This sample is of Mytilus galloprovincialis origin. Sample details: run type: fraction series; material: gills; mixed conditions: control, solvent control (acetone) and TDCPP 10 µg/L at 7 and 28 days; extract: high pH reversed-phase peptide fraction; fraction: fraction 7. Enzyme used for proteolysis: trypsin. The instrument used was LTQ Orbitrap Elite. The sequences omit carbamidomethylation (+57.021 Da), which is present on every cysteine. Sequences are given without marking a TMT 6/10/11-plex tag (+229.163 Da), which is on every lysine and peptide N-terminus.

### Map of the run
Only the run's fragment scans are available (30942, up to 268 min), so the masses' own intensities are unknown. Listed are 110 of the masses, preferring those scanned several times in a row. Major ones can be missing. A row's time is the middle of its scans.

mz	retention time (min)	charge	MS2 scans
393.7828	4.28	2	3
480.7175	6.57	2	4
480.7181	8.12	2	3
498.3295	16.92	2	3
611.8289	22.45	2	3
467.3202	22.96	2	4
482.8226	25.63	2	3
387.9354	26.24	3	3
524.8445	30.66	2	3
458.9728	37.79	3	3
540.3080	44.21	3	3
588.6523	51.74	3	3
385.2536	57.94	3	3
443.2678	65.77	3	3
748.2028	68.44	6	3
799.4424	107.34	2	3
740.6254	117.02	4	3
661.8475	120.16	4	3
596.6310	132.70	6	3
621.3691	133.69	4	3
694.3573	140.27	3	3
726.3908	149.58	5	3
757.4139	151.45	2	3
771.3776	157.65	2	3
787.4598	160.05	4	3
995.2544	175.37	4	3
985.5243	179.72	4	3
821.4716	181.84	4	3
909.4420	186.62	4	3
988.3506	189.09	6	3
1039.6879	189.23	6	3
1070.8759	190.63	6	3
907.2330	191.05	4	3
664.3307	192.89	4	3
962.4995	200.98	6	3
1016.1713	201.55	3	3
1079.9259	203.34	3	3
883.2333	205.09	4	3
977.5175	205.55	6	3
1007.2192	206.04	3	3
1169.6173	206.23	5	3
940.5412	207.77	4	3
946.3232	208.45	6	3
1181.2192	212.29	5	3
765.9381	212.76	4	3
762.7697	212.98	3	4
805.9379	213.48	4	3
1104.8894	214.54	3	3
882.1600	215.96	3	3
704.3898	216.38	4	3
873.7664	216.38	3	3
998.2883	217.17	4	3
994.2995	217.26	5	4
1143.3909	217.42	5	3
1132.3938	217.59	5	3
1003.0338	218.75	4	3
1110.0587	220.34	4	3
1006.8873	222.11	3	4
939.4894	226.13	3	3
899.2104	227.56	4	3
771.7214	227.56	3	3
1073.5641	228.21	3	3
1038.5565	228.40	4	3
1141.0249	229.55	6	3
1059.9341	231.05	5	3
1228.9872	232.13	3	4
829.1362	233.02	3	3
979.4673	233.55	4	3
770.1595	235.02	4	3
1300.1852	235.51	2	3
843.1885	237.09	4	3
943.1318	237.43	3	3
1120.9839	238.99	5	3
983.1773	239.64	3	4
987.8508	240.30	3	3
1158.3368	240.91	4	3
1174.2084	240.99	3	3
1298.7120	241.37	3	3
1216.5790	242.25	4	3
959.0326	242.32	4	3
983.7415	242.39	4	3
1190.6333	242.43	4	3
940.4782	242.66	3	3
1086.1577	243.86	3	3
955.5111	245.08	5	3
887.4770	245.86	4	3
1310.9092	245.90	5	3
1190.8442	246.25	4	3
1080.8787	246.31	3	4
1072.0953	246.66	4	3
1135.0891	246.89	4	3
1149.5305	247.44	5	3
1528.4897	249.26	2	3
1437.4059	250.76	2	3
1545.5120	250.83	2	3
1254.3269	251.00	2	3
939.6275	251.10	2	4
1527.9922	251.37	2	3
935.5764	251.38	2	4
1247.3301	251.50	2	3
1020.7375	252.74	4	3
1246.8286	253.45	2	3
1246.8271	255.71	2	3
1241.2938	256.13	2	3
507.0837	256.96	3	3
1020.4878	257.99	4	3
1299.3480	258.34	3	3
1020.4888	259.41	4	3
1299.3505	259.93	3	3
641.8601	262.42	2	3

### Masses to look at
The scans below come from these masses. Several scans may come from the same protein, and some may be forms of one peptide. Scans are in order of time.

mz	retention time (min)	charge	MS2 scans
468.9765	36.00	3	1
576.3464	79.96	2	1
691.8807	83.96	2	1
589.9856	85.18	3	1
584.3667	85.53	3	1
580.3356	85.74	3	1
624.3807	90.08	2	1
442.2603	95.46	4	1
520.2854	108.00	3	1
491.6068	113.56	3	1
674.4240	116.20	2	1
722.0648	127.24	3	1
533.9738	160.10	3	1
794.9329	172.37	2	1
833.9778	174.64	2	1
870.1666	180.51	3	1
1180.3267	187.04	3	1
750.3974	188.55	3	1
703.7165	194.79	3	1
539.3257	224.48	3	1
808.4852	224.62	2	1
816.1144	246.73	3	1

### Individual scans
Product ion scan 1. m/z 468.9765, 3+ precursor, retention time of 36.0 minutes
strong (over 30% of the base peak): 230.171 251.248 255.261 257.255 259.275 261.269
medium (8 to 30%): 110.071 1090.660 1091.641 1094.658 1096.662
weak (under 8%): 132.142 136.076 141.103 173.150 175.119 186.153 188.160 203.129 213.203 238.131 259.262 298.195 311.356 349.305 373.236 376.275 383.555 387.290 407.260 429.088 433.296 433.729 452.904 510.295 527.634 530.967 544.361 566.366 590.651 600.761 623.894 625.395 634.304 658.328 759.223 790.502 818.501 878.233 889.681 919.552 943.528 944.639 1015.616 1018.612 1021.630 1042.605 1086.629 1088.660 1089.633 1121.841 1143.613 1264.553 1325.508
Fragment assignments: none
Putative IDs: none found

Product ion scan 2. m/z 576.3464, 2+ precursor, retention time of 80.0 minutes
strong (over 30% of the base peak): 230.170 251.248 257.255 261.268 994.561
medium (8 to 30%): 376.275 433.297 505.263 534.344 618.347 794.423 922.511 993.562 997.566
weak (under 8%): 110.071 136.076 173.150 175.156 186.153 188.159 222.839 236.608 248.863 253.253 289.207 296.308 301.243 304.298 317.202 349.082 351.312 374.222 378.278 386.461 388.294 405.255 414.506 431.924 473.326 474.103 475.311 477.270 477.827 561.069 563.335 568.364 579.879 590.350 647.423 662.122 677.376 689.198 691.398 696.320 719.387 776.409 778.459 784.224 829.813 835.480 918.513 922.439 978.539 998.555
Fragment assignments: 376.275 -> y1; 433.297 -> y2; 534.344 -> y3; 647.423 -> y4; 778.459 -> y5; 835.480 -> y6; 317.202 -> b1; 374.222 -> b2; 505.263 -> b3; 618.347 -> b4; 719.387 -> b5; 776.409 -> b6; 289.207 -> a1; 477.270 -> a3; 590.350 -> a4; 691.398 -> a5; 230.170 -> whole tag
Putative IDs:
- SGMLTGK (0.99)

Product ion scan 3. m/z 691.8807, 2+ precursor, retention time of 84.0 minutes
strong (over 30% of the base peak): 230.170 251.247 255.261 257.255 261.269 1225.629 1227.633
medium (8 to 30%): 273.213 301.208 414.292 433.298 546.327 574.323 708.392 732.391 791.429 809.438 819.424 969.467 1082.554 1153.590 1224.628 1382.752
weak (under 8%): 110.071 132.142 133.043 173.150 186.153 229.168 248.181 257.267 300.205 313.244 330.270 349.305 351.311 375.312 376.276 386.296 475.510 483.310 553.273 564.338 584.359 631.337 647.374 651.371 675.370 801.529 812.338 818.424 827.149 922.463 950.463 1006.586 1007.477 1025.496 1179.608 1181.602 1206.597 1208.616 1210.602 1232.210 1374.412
Fragment assignments: 376.276 -> y1; 433.298 -> y2; 564.338 -> y3; 651.371 -> y4; 708.392 -> y5; 809.438 -> y6; 969.467 -> y7; 1082.554 -> y8; 301.208 -> b1; 414.292 -> b2; 574.323 -> b3; 675.370 -> b4; 732.391 -> b5; 819.424 -> b6; 950.463 -> b7; 1007.477 -> b8; 791.429 -> y6-H2O; 273.213 -> a1; 386.296 -> a2; 546.327 -> a3; 647.374 -> a4; 922.463 -> a7; 1382.752 -> parent; 133.043 -> Imm-C(cam); 230.170 -> whole tag
Putative IDs:
- ALCTGSMGK (0.99)

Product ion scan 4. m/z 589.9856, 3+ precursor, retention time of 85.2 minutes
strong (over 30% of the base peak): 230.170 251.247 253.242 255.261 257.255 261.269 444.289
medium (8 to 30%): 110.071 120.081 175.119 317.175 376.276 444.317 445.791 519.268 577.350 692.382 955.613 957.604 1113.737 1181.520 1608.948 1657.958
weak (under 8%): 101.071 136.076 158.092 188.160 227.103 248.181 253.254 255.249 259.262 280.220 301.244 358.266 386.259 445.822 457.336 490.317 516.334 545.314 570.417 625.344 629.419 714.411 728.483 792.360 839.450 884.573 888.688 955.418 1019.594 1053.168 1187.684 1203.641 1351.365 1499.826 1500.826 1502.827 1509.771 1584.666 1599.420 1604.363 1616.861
Fragment assignments: 175.119 -> y1; 519.268 -> y4; 792.360 -> y7; 955.418 -> y8; 1181.520 -> y10; 625.344 -> b7++; 158.092 -> y1-NH3; 136.076 -> Imm-Y; 230.170 -> whole tag
Putative IDs:
- KPEYSADSWAR (0.90)

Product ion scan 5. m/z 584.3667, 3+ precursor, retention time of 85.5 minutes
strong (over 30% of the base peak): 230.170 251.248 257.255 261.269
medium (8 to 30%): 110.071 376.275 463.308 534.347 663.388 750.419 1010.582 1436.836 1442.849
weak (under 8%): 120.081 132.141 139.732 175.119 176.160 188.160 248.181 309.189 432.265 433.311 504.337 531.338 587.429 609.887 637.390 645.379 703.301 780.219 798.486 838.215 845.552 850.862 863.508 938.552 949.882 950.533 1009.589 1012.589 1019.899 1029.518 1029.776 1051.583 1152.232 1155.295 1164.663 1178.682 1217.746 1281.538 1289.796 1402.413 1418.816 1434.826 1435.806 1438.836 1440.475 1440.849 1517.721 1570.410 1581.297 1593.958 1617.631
Fragment assignments: 376.275 -> y1; 463.308 -> y2; 534.347 -> y3; 663.388 -> y4; 750.419 -> y5; 863.508 -> y6; 950.533 -> y7; 1051.583 -> y8; 1164.663 -> y9; 587.429 -> b1; 1217.746 -> b7; 645.379 -> y4-H2O; 230.170 -> whole tag
Putative IDs:
- KLTSLSEASK (0.99)

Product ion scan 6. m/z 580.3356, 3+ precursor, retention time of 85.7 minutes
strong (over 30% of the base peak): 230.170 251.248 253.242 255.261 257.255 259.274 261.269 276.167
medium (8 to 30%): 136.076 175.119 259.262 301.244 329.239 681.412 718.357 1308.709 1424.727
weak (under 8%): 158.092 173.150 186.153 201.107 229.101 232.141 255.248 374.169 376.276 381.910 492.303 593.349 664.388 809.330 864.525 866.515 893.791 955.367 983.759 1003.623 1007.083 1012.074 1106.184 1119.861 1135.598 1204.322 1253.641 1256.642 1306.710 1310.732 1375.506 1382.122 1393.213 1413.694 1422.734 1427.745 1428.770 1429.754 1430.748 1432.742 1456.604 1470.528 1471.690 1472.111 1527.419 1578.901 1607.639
Fragment assignments: 175.119 -> y1; 276.167 -> y2; 718.357 -> y6; 329.239 -> b1; 492.303 -> b2; 593.349 -> b3; 664.388 -> b4; 158.092 -> y1-NH3; 374.169 -> y3-NH3; 301.244 -> a1; 136.076 -> Imm-Y; 230.170 -> whole tag
Putative IDs:
- VYTAKPMVDTR (0.99)

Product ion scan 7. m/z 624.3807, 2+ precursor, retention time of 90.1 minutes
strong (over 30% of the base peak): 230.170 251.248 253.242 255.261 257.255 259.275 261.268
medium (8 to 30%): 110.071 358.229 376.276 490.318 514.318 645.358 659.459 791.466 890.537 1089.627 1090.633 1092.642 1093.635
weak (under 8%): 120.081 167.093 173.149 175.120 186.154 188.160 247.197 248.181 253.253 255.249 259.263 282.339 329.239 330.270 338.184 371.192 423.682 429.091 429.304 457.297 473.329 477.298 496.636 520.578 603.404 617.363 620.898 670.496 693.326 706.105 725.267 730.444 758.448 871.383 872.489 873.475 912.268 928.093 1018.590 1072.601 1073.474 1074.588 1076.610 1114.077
Fragment assignments: 376.276 -> y1; 490.318 -> y2; 603.404 -> y3; 791.466 -> y5; 890.537 -> y6; 358.229 -> b1; 457.297 -> b2; 514.318 -> b3; 645.358 -> b4; 758.448 -> b5; 872.489 -> b6; 429.304 -> a2; 617.363 -> a4; 730.444 -> a5; 230.170 -> whole tag
Putative IDs:
- QVGMLNK (0.90)

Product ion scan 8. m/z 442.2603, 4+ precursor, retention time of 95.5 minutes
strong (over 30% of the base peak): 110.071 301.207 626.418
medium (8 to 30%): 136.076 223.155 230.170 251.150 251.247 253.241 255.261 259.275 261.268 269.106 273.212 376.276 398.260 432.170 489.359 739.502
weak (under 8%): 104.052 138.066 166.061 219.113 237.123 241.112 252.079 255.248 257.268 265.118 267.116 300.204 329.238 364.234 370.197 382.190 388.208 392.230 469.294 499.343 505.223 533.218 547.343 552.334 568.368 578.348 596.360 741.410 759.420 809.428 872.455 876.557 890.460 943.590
Fragment assignments: 376.276 -> y1; 489.359 -> y2; 626.418 -> y3; 739.502 -> y4; 876.557 -> y5; 301.207 -> b1; 398.260 -> b2; 596.360 -> b4; 759.420 -> b5; 890.460 -> b6; 578.348 -> b4-H2O; 741.410 -> b5-H2O; 872.455 -> b6-H2O; 273.212 -> a1; 568.368 -> a4; 223.155 -> int(HL-CO); 237.123 -> int(TY-CO); 241.112 -> int(MH-CO); 251.150 -> int(HL); 265.118 -> int(TY); 269.106 -> int(MH); 364.234 -> int(LHL); 382.190 -> int(MHL); 388.208 -> int(HLH); 432.170 -> int(YMH); 533.218 -> int(TYMH); 104.052 -> Imm-M; 110.071 -> Imm-H; 136.076 -> Imm-Y; 230.170 -> whole tag
Putative IDs:
- APPTYMHLHLK (0.99)

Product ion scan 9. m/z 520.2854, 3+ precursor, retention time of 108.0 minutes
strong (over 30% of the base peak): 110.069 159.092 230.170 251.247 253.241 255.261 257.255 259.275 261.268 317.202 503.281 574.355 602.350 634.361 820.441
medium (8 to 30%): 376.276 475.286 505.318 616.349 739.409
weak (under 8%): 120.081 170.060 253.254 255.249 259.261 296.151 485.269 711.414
Fragment assignments: 376.276 -> y1; 505.318 -> y2; 634.361 -> y3; 820.441 -> y4; 317.202 -> b1; 503.281 -> b2; 602.350 -> b3; 739.409 -> b4; 616.349 -> y3-H2O; 485.269 -> b2-H2O; 475.286 -> a2; 574.355 -> a3; 711.414 -> a4; 159.092 -> Imm-W; 230.170 -> whole tag
Putative IDs:
- SWVHWEEK (0.99)

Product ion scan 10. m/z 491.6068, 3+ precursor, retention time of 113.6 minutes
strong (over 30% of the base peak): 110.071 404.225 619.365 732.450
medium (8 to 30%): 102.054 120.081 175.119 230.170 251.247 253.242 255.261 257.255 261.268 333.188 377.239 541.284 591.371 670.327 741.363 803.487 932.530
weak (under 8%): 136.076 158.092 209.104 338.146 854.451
Fragment assignments: 175.119 -> y1; 333.188 -> y3; 404.225 -> y4; 541.284 -> y5; 670.327 -> y6; 741.363 -> y7; 854.451 -> y8; 377.239 -> b1; 619.365 -> b3; 732.450 -> b4; 803.487 -> b5; 932.530 -> b6; 158.092 -> y1-NH3; 591.371 -> a3; 209.104 -> int(HA); 338.146 -> int(AEH); 102.054 -> Imm-E; 110.071 -> Imm-H; 120.081 -> Imm-F; 230.170 -> whole tag
Putative IDs:
- FLELAEHASAR (0.99)

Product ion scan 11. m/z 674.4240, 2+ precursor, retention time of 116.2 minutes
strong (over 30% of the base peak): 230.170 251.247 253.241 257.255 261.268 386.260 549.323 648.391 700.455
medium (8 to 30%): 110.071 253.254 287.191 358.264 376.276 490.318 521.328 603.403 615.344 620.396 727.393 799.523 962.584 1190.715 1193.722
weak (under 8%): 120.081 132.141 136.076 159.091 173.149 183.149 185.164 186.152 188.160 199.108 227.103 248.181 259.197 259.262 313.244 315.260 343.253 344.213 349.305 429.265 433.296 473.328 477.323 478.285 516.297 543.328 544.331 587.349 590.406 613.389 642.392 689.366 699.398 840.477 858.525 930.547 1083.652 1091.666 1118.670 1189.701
Fragment assignments: 376.276 -> y1; 433.296 -> y2; 490.318 -> y3; 603.403 -> y4; 700.455 -> y5; 799.523 -> y6; 962.584 -> y7; 287.191 -> b1; 386.260 -> b2; 549.323 -> b3; 648.391 -> b4; 858.525 -> b6; 259.197 -> a1; 358.264 -> a2; 521.328 -> a3; 620.396 -> a4; 136.076 -> Imm-Y; 230.170 -> whole tag
Putative IDs:
- GVYVPIGGK (0.99)

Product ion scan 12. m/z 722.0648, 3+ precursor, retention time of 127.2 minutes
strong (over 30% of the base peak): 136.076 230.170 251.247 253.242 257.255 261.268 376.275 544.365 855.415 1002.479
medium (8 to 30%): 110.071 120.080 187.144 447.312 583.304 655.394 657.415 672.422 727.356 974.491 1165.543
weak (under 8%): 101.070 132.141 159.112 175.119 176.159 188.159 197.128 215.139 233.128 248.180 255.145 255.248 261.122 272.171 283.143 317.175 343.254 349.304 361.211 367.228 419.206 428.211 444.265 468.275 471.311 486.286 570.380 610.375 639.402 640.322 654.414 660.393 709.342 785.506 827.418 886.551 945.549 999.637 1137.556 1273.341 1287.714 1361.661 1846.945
Fragment assignments: 376.275 -> y1; 447.312 -> y2; 544.365 -> y3; 672.422 -> y4; 785.506 -> y5; 886.551 -> y6; 999.637 -> y7; 655.394 -> y9++; 367.228 -> b1; 468.275 -> b2; 583.304 -> b3; 640.322 -> b4; 727.356 -> b5; 855.415 -> b6; 428.211 -> b6++; 1002.479 -> b7; 1165.543 -> b8; 654.414 -> y4-H2O; 709.342 -> b5-H2O; 419.206 -> b6-H2O++; 1361.661 -> b10-H2O; 827.418 -> a6; 974.491 -> a7; 1137.556 -> a8; 187.144 -> int(IT-CO); 197.128 -> int(IT-H2O); 215.139 -> int(IT); 101.070 -> Imm-Q; 110.071 -> Imm-H; 120.080 -> Imm-F; 136.076 -> Imm-Y; 230.170 -> whole tag
Putative IDs:
- HTN[+0.9840]GSQFYITLQPAK (0.99)

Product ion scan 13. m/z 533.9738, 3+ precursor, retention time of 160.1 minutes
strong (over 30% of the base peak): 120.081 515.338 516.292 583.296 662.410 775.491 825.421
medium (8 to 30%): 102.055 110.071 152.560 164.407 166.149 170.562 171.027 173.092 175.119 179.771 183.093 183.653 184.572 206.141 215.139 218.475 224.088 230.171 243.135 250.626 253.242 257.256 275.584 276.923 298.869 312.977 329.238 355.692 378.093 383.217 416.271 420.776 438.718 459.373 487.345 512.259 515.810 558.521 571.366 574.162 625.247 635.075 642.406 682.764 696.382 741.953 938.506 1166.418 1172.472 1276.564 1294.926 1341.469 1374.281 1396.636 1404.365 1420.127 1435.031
Fragment assignments: 175.119 -> y1; 383.217 -> y3; 512.259 -> y4; 583.296 -> y5; 696.382 -> y6; 825.421 -> y7; 938.506 -> y8; 329.238 -> b1; 416.271 -> b2; 515.338 -> b3; 662.410 -> b4; 775.491 -> b5; 487.345 -> a3; 215.139 -> int(LE-CO); 243.135 -> int(LE); 102.055 -> Imm-E; 110.071 -> Imm-H; 120.081 -> Imm-F; 230.171 -> whole tag
Putative IDs:
- VSVFLELAEAHR (0.99)

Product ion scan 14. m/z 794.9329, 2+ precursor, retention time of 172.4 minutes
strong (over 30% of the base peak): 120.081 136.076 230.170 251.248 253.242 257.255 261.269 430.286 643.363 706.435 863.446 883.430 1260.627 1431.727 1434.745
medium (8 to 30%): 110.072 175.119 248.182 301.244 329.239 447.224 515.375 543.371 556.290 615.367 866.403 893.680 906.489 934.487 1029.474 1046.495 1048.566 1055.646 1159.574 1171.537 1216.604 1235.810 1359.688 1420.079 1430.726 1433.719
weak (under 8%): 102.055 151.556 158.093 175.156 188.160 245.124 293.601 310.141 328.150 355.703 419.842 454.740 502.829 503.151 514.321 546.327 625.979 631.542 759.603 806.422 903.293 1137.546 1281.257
Fragment assignments: 175.119 -> y1; 556.290 -> y4; 883.430 -> y7; 1046.495 -> y8; 1159.574 -> y9; 1260.627 -> y10; 329.239 -> b1; 430.286 -> b2; 543.371 -> b3; 706.435 -> b4; 158.093 -> y1-NH3; 245.124 -> y2-NH3; 866.403 -> y7-NH3; 1029.474 -> y8-NH3; 301.244 -> a1; 515.375 -> a3; 310.141 -> int(PTE-H2O); 328.150 -> int(PTE); 102.055 -> Imm-E; 120.081 -> Imm-F; 136.076 -> Imm-Y; 230.170 -> whole tag
Putative IDs:
- VTLYPTEFFSR (0.99)

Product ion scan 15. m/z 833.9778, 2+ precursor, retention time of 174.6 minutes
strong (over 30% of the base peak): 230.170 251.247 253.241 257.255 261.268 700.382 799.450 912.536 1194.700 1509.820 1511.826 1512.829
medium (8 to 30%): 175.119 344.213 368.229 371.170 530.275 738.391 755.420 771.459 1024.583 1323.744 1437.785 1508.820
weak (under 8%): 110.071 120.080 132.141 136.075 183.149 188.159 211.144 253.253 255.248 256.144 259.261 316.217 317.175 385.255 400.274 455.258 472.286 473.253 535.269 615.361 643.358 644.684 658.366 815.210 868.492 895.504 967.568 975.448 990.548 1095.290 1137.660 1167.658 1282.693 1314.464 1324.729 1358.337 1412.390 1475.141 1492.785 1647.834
Fragment assignments: 175.119 -> y1; 385.255 -> y3; 472.286 -> y4; 658.366 -> y5; 755.420 -> y6; 868.492 -> y7; 967.568 -> y8; 1024.583 -> y9; 1137.660 -> y10; 1194.700 -> y11; 1323.744 -> y12; 344.213 -> b1; 473.253 -> b2; 530.275 -> b3; 643.358 -> b4; 700.382 -> b5; 799.450 -> b6; 912.536 -> b7; 1282.693 -> b10; 368.229 -> y3-NH3; 455.258 -> y4-NH3; 738.391 -> y6-NH3; 895.504 -> b7-NH3; 316.217 -> a1; 615.361 -> a4; 771.459 -> a6; 371.170 -> int(PWS); 230.170 -> whole tag
Putative IDs:
- NEGLGVLPWSPLR (0.99)

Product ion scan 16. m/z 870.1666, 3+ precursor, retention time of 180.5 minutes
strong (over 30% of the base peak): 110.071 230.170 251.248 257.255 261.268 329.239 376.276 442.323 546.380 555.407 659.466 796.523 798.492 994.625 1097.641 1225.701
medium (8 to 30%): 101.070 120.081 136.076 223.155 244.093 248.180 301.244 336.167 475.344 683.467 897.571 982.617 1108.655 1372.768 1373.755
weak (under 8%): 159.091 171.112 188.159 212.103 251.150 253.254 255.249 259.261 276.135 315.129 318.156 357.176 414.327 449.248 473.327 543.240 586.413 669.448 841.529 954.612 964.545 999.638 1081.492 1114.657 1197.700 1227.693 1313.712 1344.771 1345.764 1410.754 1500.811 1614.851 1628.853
Fragment assignments: 376.276 -> y1; 475.344 -> y2; 546.380 -> y3; 659.466 -> y4; 796.523 -> y5; 897.571 -> y6; 994.625 -> y7; 329.239 -> b1; 442.323 -> b2; 555.407 -> b3; 683.467 -> b4; 798.492 -> b5; 982.617 -> b7; 1097.641 -> b8; 1225.701 -> b9; 1372.768 -> b10; 301.244 -> a1; 414.327 -> a2; 954.612 -> a7; 1197.700 -> a9; 1344.771 -> a10; 171.112 -> int(AV); 212.103 -> int(NP); 223.155 -> int(HI-CO); 244.093 -> int(QD); 251.150 -> int(HI); 276.135 -> int(QF); 315.129 -> int(QDA); 318.156 -> int(PTH-H2O); 336.167 -> int(PTH); 357.176 -> int(IQD); 449.248 -> int(PTHI); 101.070 -> Imm-Q; 110.071 -> Imm-H; 120.081 -> Imm-F; 230.170 -> whole tag; 1345.764 -> a10 iso1
Putative IDs:
- VIIQDALDQFQNPTHIAVK (0.99)

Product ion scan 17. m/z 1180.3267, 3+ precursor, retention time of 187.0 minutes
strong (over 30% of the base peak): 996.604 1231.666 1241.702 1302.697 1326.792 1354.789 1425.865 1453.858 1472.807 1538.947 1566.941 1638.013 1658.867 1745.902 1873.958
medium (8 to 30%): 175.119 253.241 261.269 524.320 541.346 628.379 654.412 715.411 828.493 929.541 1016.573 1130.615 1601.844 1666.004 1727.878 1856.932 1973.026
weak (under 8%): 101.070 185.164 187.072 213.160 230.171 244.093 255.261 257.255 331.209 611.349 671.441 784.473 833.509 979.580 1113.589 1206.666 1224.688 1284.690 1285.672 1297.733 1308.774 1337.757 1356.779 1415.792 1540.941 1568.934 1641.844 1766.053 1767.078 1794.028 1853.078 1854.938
Fragment assignments: 175.119 -> y1; 331.209 -> y3; 541.346 -> y5; 628.379 -> y6; 715.411 -> y7; 828.493 -> y8; 929.541 -> y9; 1016.573 -> y10; 1130.615 -> y11; 1231.666 -> y12; 1302.697 -> y13; 1415.792 -> y14; 1472.807 -> y15; 1601.844 -> y16; 1658.867 -> y17; 1745.902 -> y18; 1873.958 -> y19; 1973.026 -> y20; 671.441 -> b4; 996.604 -> b7; 1241.702 -> b10; 1354.789 -> b11; 1453.858 -> b12; 1566.941 -> b13; 1666.004 -> b14; 833.509 -> b14++; 524.320 -> y5-NH3; 611.349 -> y6-NH3; 1113.589 -> y11-NH3; 1284.690 -> y13-H2O; 1285.672 -> y13-NH3; 1641.844 -> y17-NH3; 1727.878 -> y18-H2O; 1856.932 -> y19-NH3; 654.412 -> b4-NH3; 979.580 -> b7-NH3; 1224.688 -> b10-NH3; 1337.757 -> b11-NH3; 1326.792 -> a11; 1425.865 -> a12; 1538.947 -> a13; 1638.013 -> a14; 185.164 -> int(IV-CO); 187.072 -> int(GE); 213.160 -> int(IV); 244.093 -> int(GEG); 101.070 -> Imm-Q; 230.171 -> whole tag
Putative IDs:
- ATLRPLDSASIVIVQSGEGIATNSTLSSPLGVR (0.99)

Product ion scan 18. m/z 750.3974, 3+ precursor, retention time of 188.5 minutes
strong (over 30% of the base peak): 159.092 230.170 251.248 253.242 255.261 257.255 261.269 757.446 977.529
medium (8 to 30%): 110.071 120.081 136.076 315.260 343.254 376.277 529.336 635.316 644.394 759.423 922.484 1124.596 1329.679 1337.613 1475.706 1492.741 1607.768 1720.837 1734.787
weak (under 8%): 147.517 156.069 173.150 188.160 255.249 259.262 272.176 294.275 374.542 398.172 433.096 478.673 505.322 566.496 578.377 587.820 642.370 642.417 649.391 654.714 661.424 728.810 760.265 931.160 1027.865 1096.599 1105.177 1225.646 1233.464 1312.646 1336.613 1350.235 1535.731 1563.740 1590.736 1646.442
Fragment assignments: 376.277 -> y1; 505.322 -> y2; 661.424 -> y3; 1329.679 -> y8; 1492.741 -> y9; 1607.768 -> y10; 343.254 -> b1; 529.336 -> b2; 642.417 -> b3; 757.446 -> b4; 977.529 -> b6; 1124.596 -> b7; 644.394 -> y3-NH3; 759.423 -> y4-NH3; 922.484 -> y5-NH3; 1312.646 -> y8-NH3; 1475.706 -> y9-NH3; 1590.736 -> y10-NH3; 315.260 -> a1; 1096.599 -> a7; 120.081 -> Imm-F; 136.076 -> Imm-Y; 159.092 -> Imm-W; 230.170 -> whole tag
Putative IDs:
- LWLDYGFWYDREK (0.99)

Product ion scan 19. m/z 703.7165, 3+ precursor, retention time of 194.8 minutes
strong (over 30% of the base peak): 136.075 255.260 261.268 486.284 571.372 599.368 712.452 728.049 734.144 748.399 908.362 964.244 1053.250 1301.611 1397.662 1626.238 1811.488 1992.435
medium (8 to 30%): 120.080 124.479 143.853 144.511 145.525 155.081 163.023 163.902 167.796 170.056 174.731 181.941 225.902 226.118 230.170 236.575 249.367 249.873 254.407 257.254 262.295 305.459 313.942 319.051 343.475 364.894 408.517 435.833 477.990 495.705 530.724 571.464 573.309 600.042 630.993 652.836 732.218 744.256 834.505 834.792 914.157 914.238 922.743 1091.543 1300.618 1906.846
Fragment assignments: 748.399 -> y6; 1300.618 -> y11; 1397.662 -> y12; 486.284 -> b3; 599.368 -> b4; 712.452 -> b5; 571.372 -> a4; 226.118 -> int(PGA); 120.080 -> Imm-F; 136.075 -> Imm-Y; 230.170 -> whole tag; 1301.611 -> y11 iso1
Putative IDs:
- GAQLLPGAYNFPSFLER (0.90)

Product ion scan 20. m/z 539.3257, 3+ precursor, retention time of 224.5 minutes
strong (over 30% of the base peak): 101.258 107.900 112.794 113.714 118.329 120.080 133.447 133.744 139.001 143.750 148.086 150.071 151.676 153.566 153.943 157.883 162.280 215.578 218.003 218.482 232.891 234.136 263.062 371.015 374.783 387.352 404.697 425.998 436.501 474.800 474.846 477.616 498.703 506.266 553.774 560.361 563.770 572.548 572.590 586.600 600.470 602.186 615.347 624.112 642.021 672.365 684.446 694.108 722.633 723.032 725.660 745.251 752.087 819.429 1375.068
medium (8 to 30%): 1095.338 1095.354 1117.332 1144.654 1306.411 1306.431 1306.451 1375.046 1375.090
Fragment assignments: 672.365 -> y6; 819.429 -> y7; 684.446 -> b4; 120.080 -> Imm-F
Putative IDs:
- LVIELFSDVVPR (0.90)

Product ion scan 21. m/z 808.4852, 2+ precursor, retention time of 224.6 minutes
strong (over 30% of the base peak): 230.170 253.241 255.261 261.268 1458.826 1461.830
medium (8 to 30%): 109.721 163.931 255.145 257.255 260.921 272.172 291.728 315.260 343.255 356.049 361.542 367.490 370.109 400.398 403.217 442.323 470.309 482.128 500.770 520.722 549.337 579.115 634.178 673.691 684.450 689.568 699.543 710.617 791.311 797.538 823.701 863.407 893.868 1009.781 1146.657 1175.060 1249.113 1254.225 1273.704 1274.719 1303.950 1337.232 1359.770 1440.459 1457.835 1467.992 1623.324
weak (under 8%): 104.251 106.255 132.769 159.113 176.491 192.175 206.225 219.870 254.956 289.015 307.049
Fragment assignments: 272.172 -> y2; 470.309 -> y4; 343.255 -> b1; 442.323 -> b2; 684.450 -> b4; 797.538 -> b5; 1146.657 -> b8; 255.145 -> y2-NH3; 315.260 -> a1; 230.170 -> whole tag
Putative IDs:
- LVIELFSDVVPR (0.99)

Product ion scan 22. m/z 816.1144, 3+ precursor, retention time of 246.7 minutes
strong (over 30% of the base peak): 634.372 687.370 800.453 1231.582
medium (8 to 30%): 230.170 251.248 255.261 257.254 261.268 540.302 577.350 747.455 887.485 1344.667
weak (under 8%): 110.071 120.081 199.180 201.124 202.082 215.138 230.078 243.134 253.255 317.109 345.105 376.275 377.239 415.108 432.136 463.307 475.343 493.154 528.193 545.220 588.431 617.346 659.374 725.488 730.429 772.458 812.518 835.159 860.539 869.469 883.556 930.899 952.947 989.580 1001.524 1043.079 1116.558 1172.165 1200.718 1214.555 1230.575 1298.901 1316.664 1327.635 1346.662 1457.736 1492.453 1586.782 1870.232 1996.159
Fragment assignments: 376.275 -> y1; 463.307 -> y2; 577.350 -> y3; 634.372 -> y4; 747.455 -> y5; 860.539 -> y6; 989.580 -> y7; 377.239 -> b1; 540.302 -> b2; 687.370 -> b3; 800.453 -> b4; 887.485 -> b5; 1001.524 -> b6; 1116.558 -> b7; 1231.582 -> b8; 1344.667 -> b9; 1586.782 -> b11; 617.346 -> y4-NH3; 730.429 -> y5-NH3; 869.469 -> b5-H2O; 1214.555 -> b8-NH3; 1327.635 -> b9-NH3; 659.374 -> a3; 772.458 -> a4; 1316.664 -> a9; 201.124 -> int(LS); 202.082 -> int(SN); 215.138 -> int(LE-CO); 230.078 -> int(ND); 243.134 -> int(LE); 317.109 -> int(SND); 345.105 -> int(NDD); 432.136 -> int(SNDD); 120.081 -> Imm-F; 230.170 -> whole tag
Putative IDs:
- FYFLSNDDLLEILGNSK (0.99)

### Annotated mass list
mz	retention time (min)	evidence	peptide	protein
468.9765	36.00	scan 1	unassigned	-
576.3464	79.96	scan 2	SGMLTGK	NADP-dependent oxidoreductase domain-containing protein (A0A8B6GN13)
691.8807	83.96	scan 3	ALCTGSMGK	Peptidyl-prolyl cis-trans isomerase-like 6 (A0A8B6E5K7)
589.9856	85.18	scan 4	KPEYSADSWAR	Cilia- and flagella-associated protein 97 (A0A8B6G465)
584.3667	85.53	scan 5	KLTSLSEASK	Huntingtin interacting protein 1 (A0A8B6DSU3)
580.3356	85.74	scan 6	VYTAKPMVDTR	Cilia- and flagella-associated protein 97 (A0A8B6G465)
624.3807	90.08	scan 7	QVGMLNK	Dynein heavy chain, axonemal (A0A8B6G7V9)
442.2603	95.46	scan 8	APPTYMHLHLK	Cilia- and flagella-associated protein 97 (A0A8B6G465)
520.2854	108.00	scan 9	SWVHWEEK	Dynein heavy chain, axonemal (A0A8B6G7V9)
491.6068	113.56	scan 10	FLELAEHASAR	Tetratricopeptide repeat protein 21B (A0A8B6C4R0)
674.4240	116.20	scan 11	GVYVPIGGK	Dynein heavy chain, axonemal (A0A8B6G7V9)
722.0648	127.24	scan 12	HTN[+0.9840]GSQFYITLQPAK	Peptidyl-prolyl cis-trans isomerase-like 6 (A0A8B6E5K7)
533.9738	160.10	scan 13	VSVFLELAEAHR	Tetratricopeptide repeat protein 21B (A0A8B6C4R0)
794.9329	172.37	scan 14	VTLYPTEFFSR	VWFA domain-containing protein (A0A8B6E074)
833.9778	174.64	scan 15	NEGLGVLPWSPLR	NADP-dependent oxidoreductase domain-containing protein (A0A8B6GN13)
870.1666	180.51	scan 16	VIIQDALDQFQNPTHIAVK	Huntingtin interacting protein 1 (A0A8B6DSU3)
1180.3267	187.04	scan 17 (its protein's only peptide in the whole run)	ATLRPLDSASIVIVQSGEGIATNSTLSSPLGVR	Mannose-6-phosphate isomerase (A0A8B6GZR8) (rests on one peptide)
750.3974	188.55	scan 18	LWLDYGFWYDREK	Dynein heavy chain, axonemal (A0A8B6G7V9)
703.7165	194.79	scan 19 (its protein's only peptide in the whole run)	GAQLLPGAYNFPSFLER	Uncharacterized protein (A0A8B6HML1) (rests on one peptide)
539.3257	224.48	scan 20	LVIELFSDVVPR	Peptidyl-prolyl cis-trans isomerase-like 6 (A0A8B6E5K7)
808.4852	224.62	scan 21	LVIELFSDVVPR	Peptidyl-prolyl cis-trans isomerase-like 6 (A0A8B6E5K7)
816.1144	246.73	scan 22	FYFLSNDDLLEILGNSK	Dynein heavy chain, axonemal (A0A8B6G7V9)

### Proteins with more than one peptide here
- Scans 2 and 15: 2 peptides of NADP-dependent oxidoreductase domain-containing protein (MGAL_10B063621, A0A8B6GN13). These scans cover residues 218-237 of its 375 residues.
- Scans 3, 12, 20 and 21: 3 peptides of Peptidyl-prolyl cis-trans isomerase-like 6 (MGAL_10B087508, A0A8B6E5K7). These scans cover residues 141-152, 159-167 and 244-258 of its 306 residues.
- Scans 4, 6 and 8: 3 peptides of Cilia- and flagella-associated protein 97 (MGAL_10B037556, A0A8B6G465). These scans cover residues 32-53 and 126-136 of its 207 residues.
- Scans 5 and 16: 2 peptides of Huntingtin interacting protein 1 (MGAL_10B016943, A0A8B6DSU3). These scans cover residues 185-203 and 482-491 of its 599 residues.
- Scans 7, 9, 11, 18 and 22: 5 peptides of Dynein heavy chain, axonemal (MGAL_10B088269, A0A8B6G7V9). These scans cover residues 212-228, 359-365, 1041-1048, 1144-1152 and 1180-1192 of its 1805 residues.
- Scans 10 and 13: 2 peptides of Tetratricopeptide repeat protein 21B (MGAL_10B001144, A0A8B6C4R0). These scans cover residues 650-661 and 1041-1051 of its 1203 residues.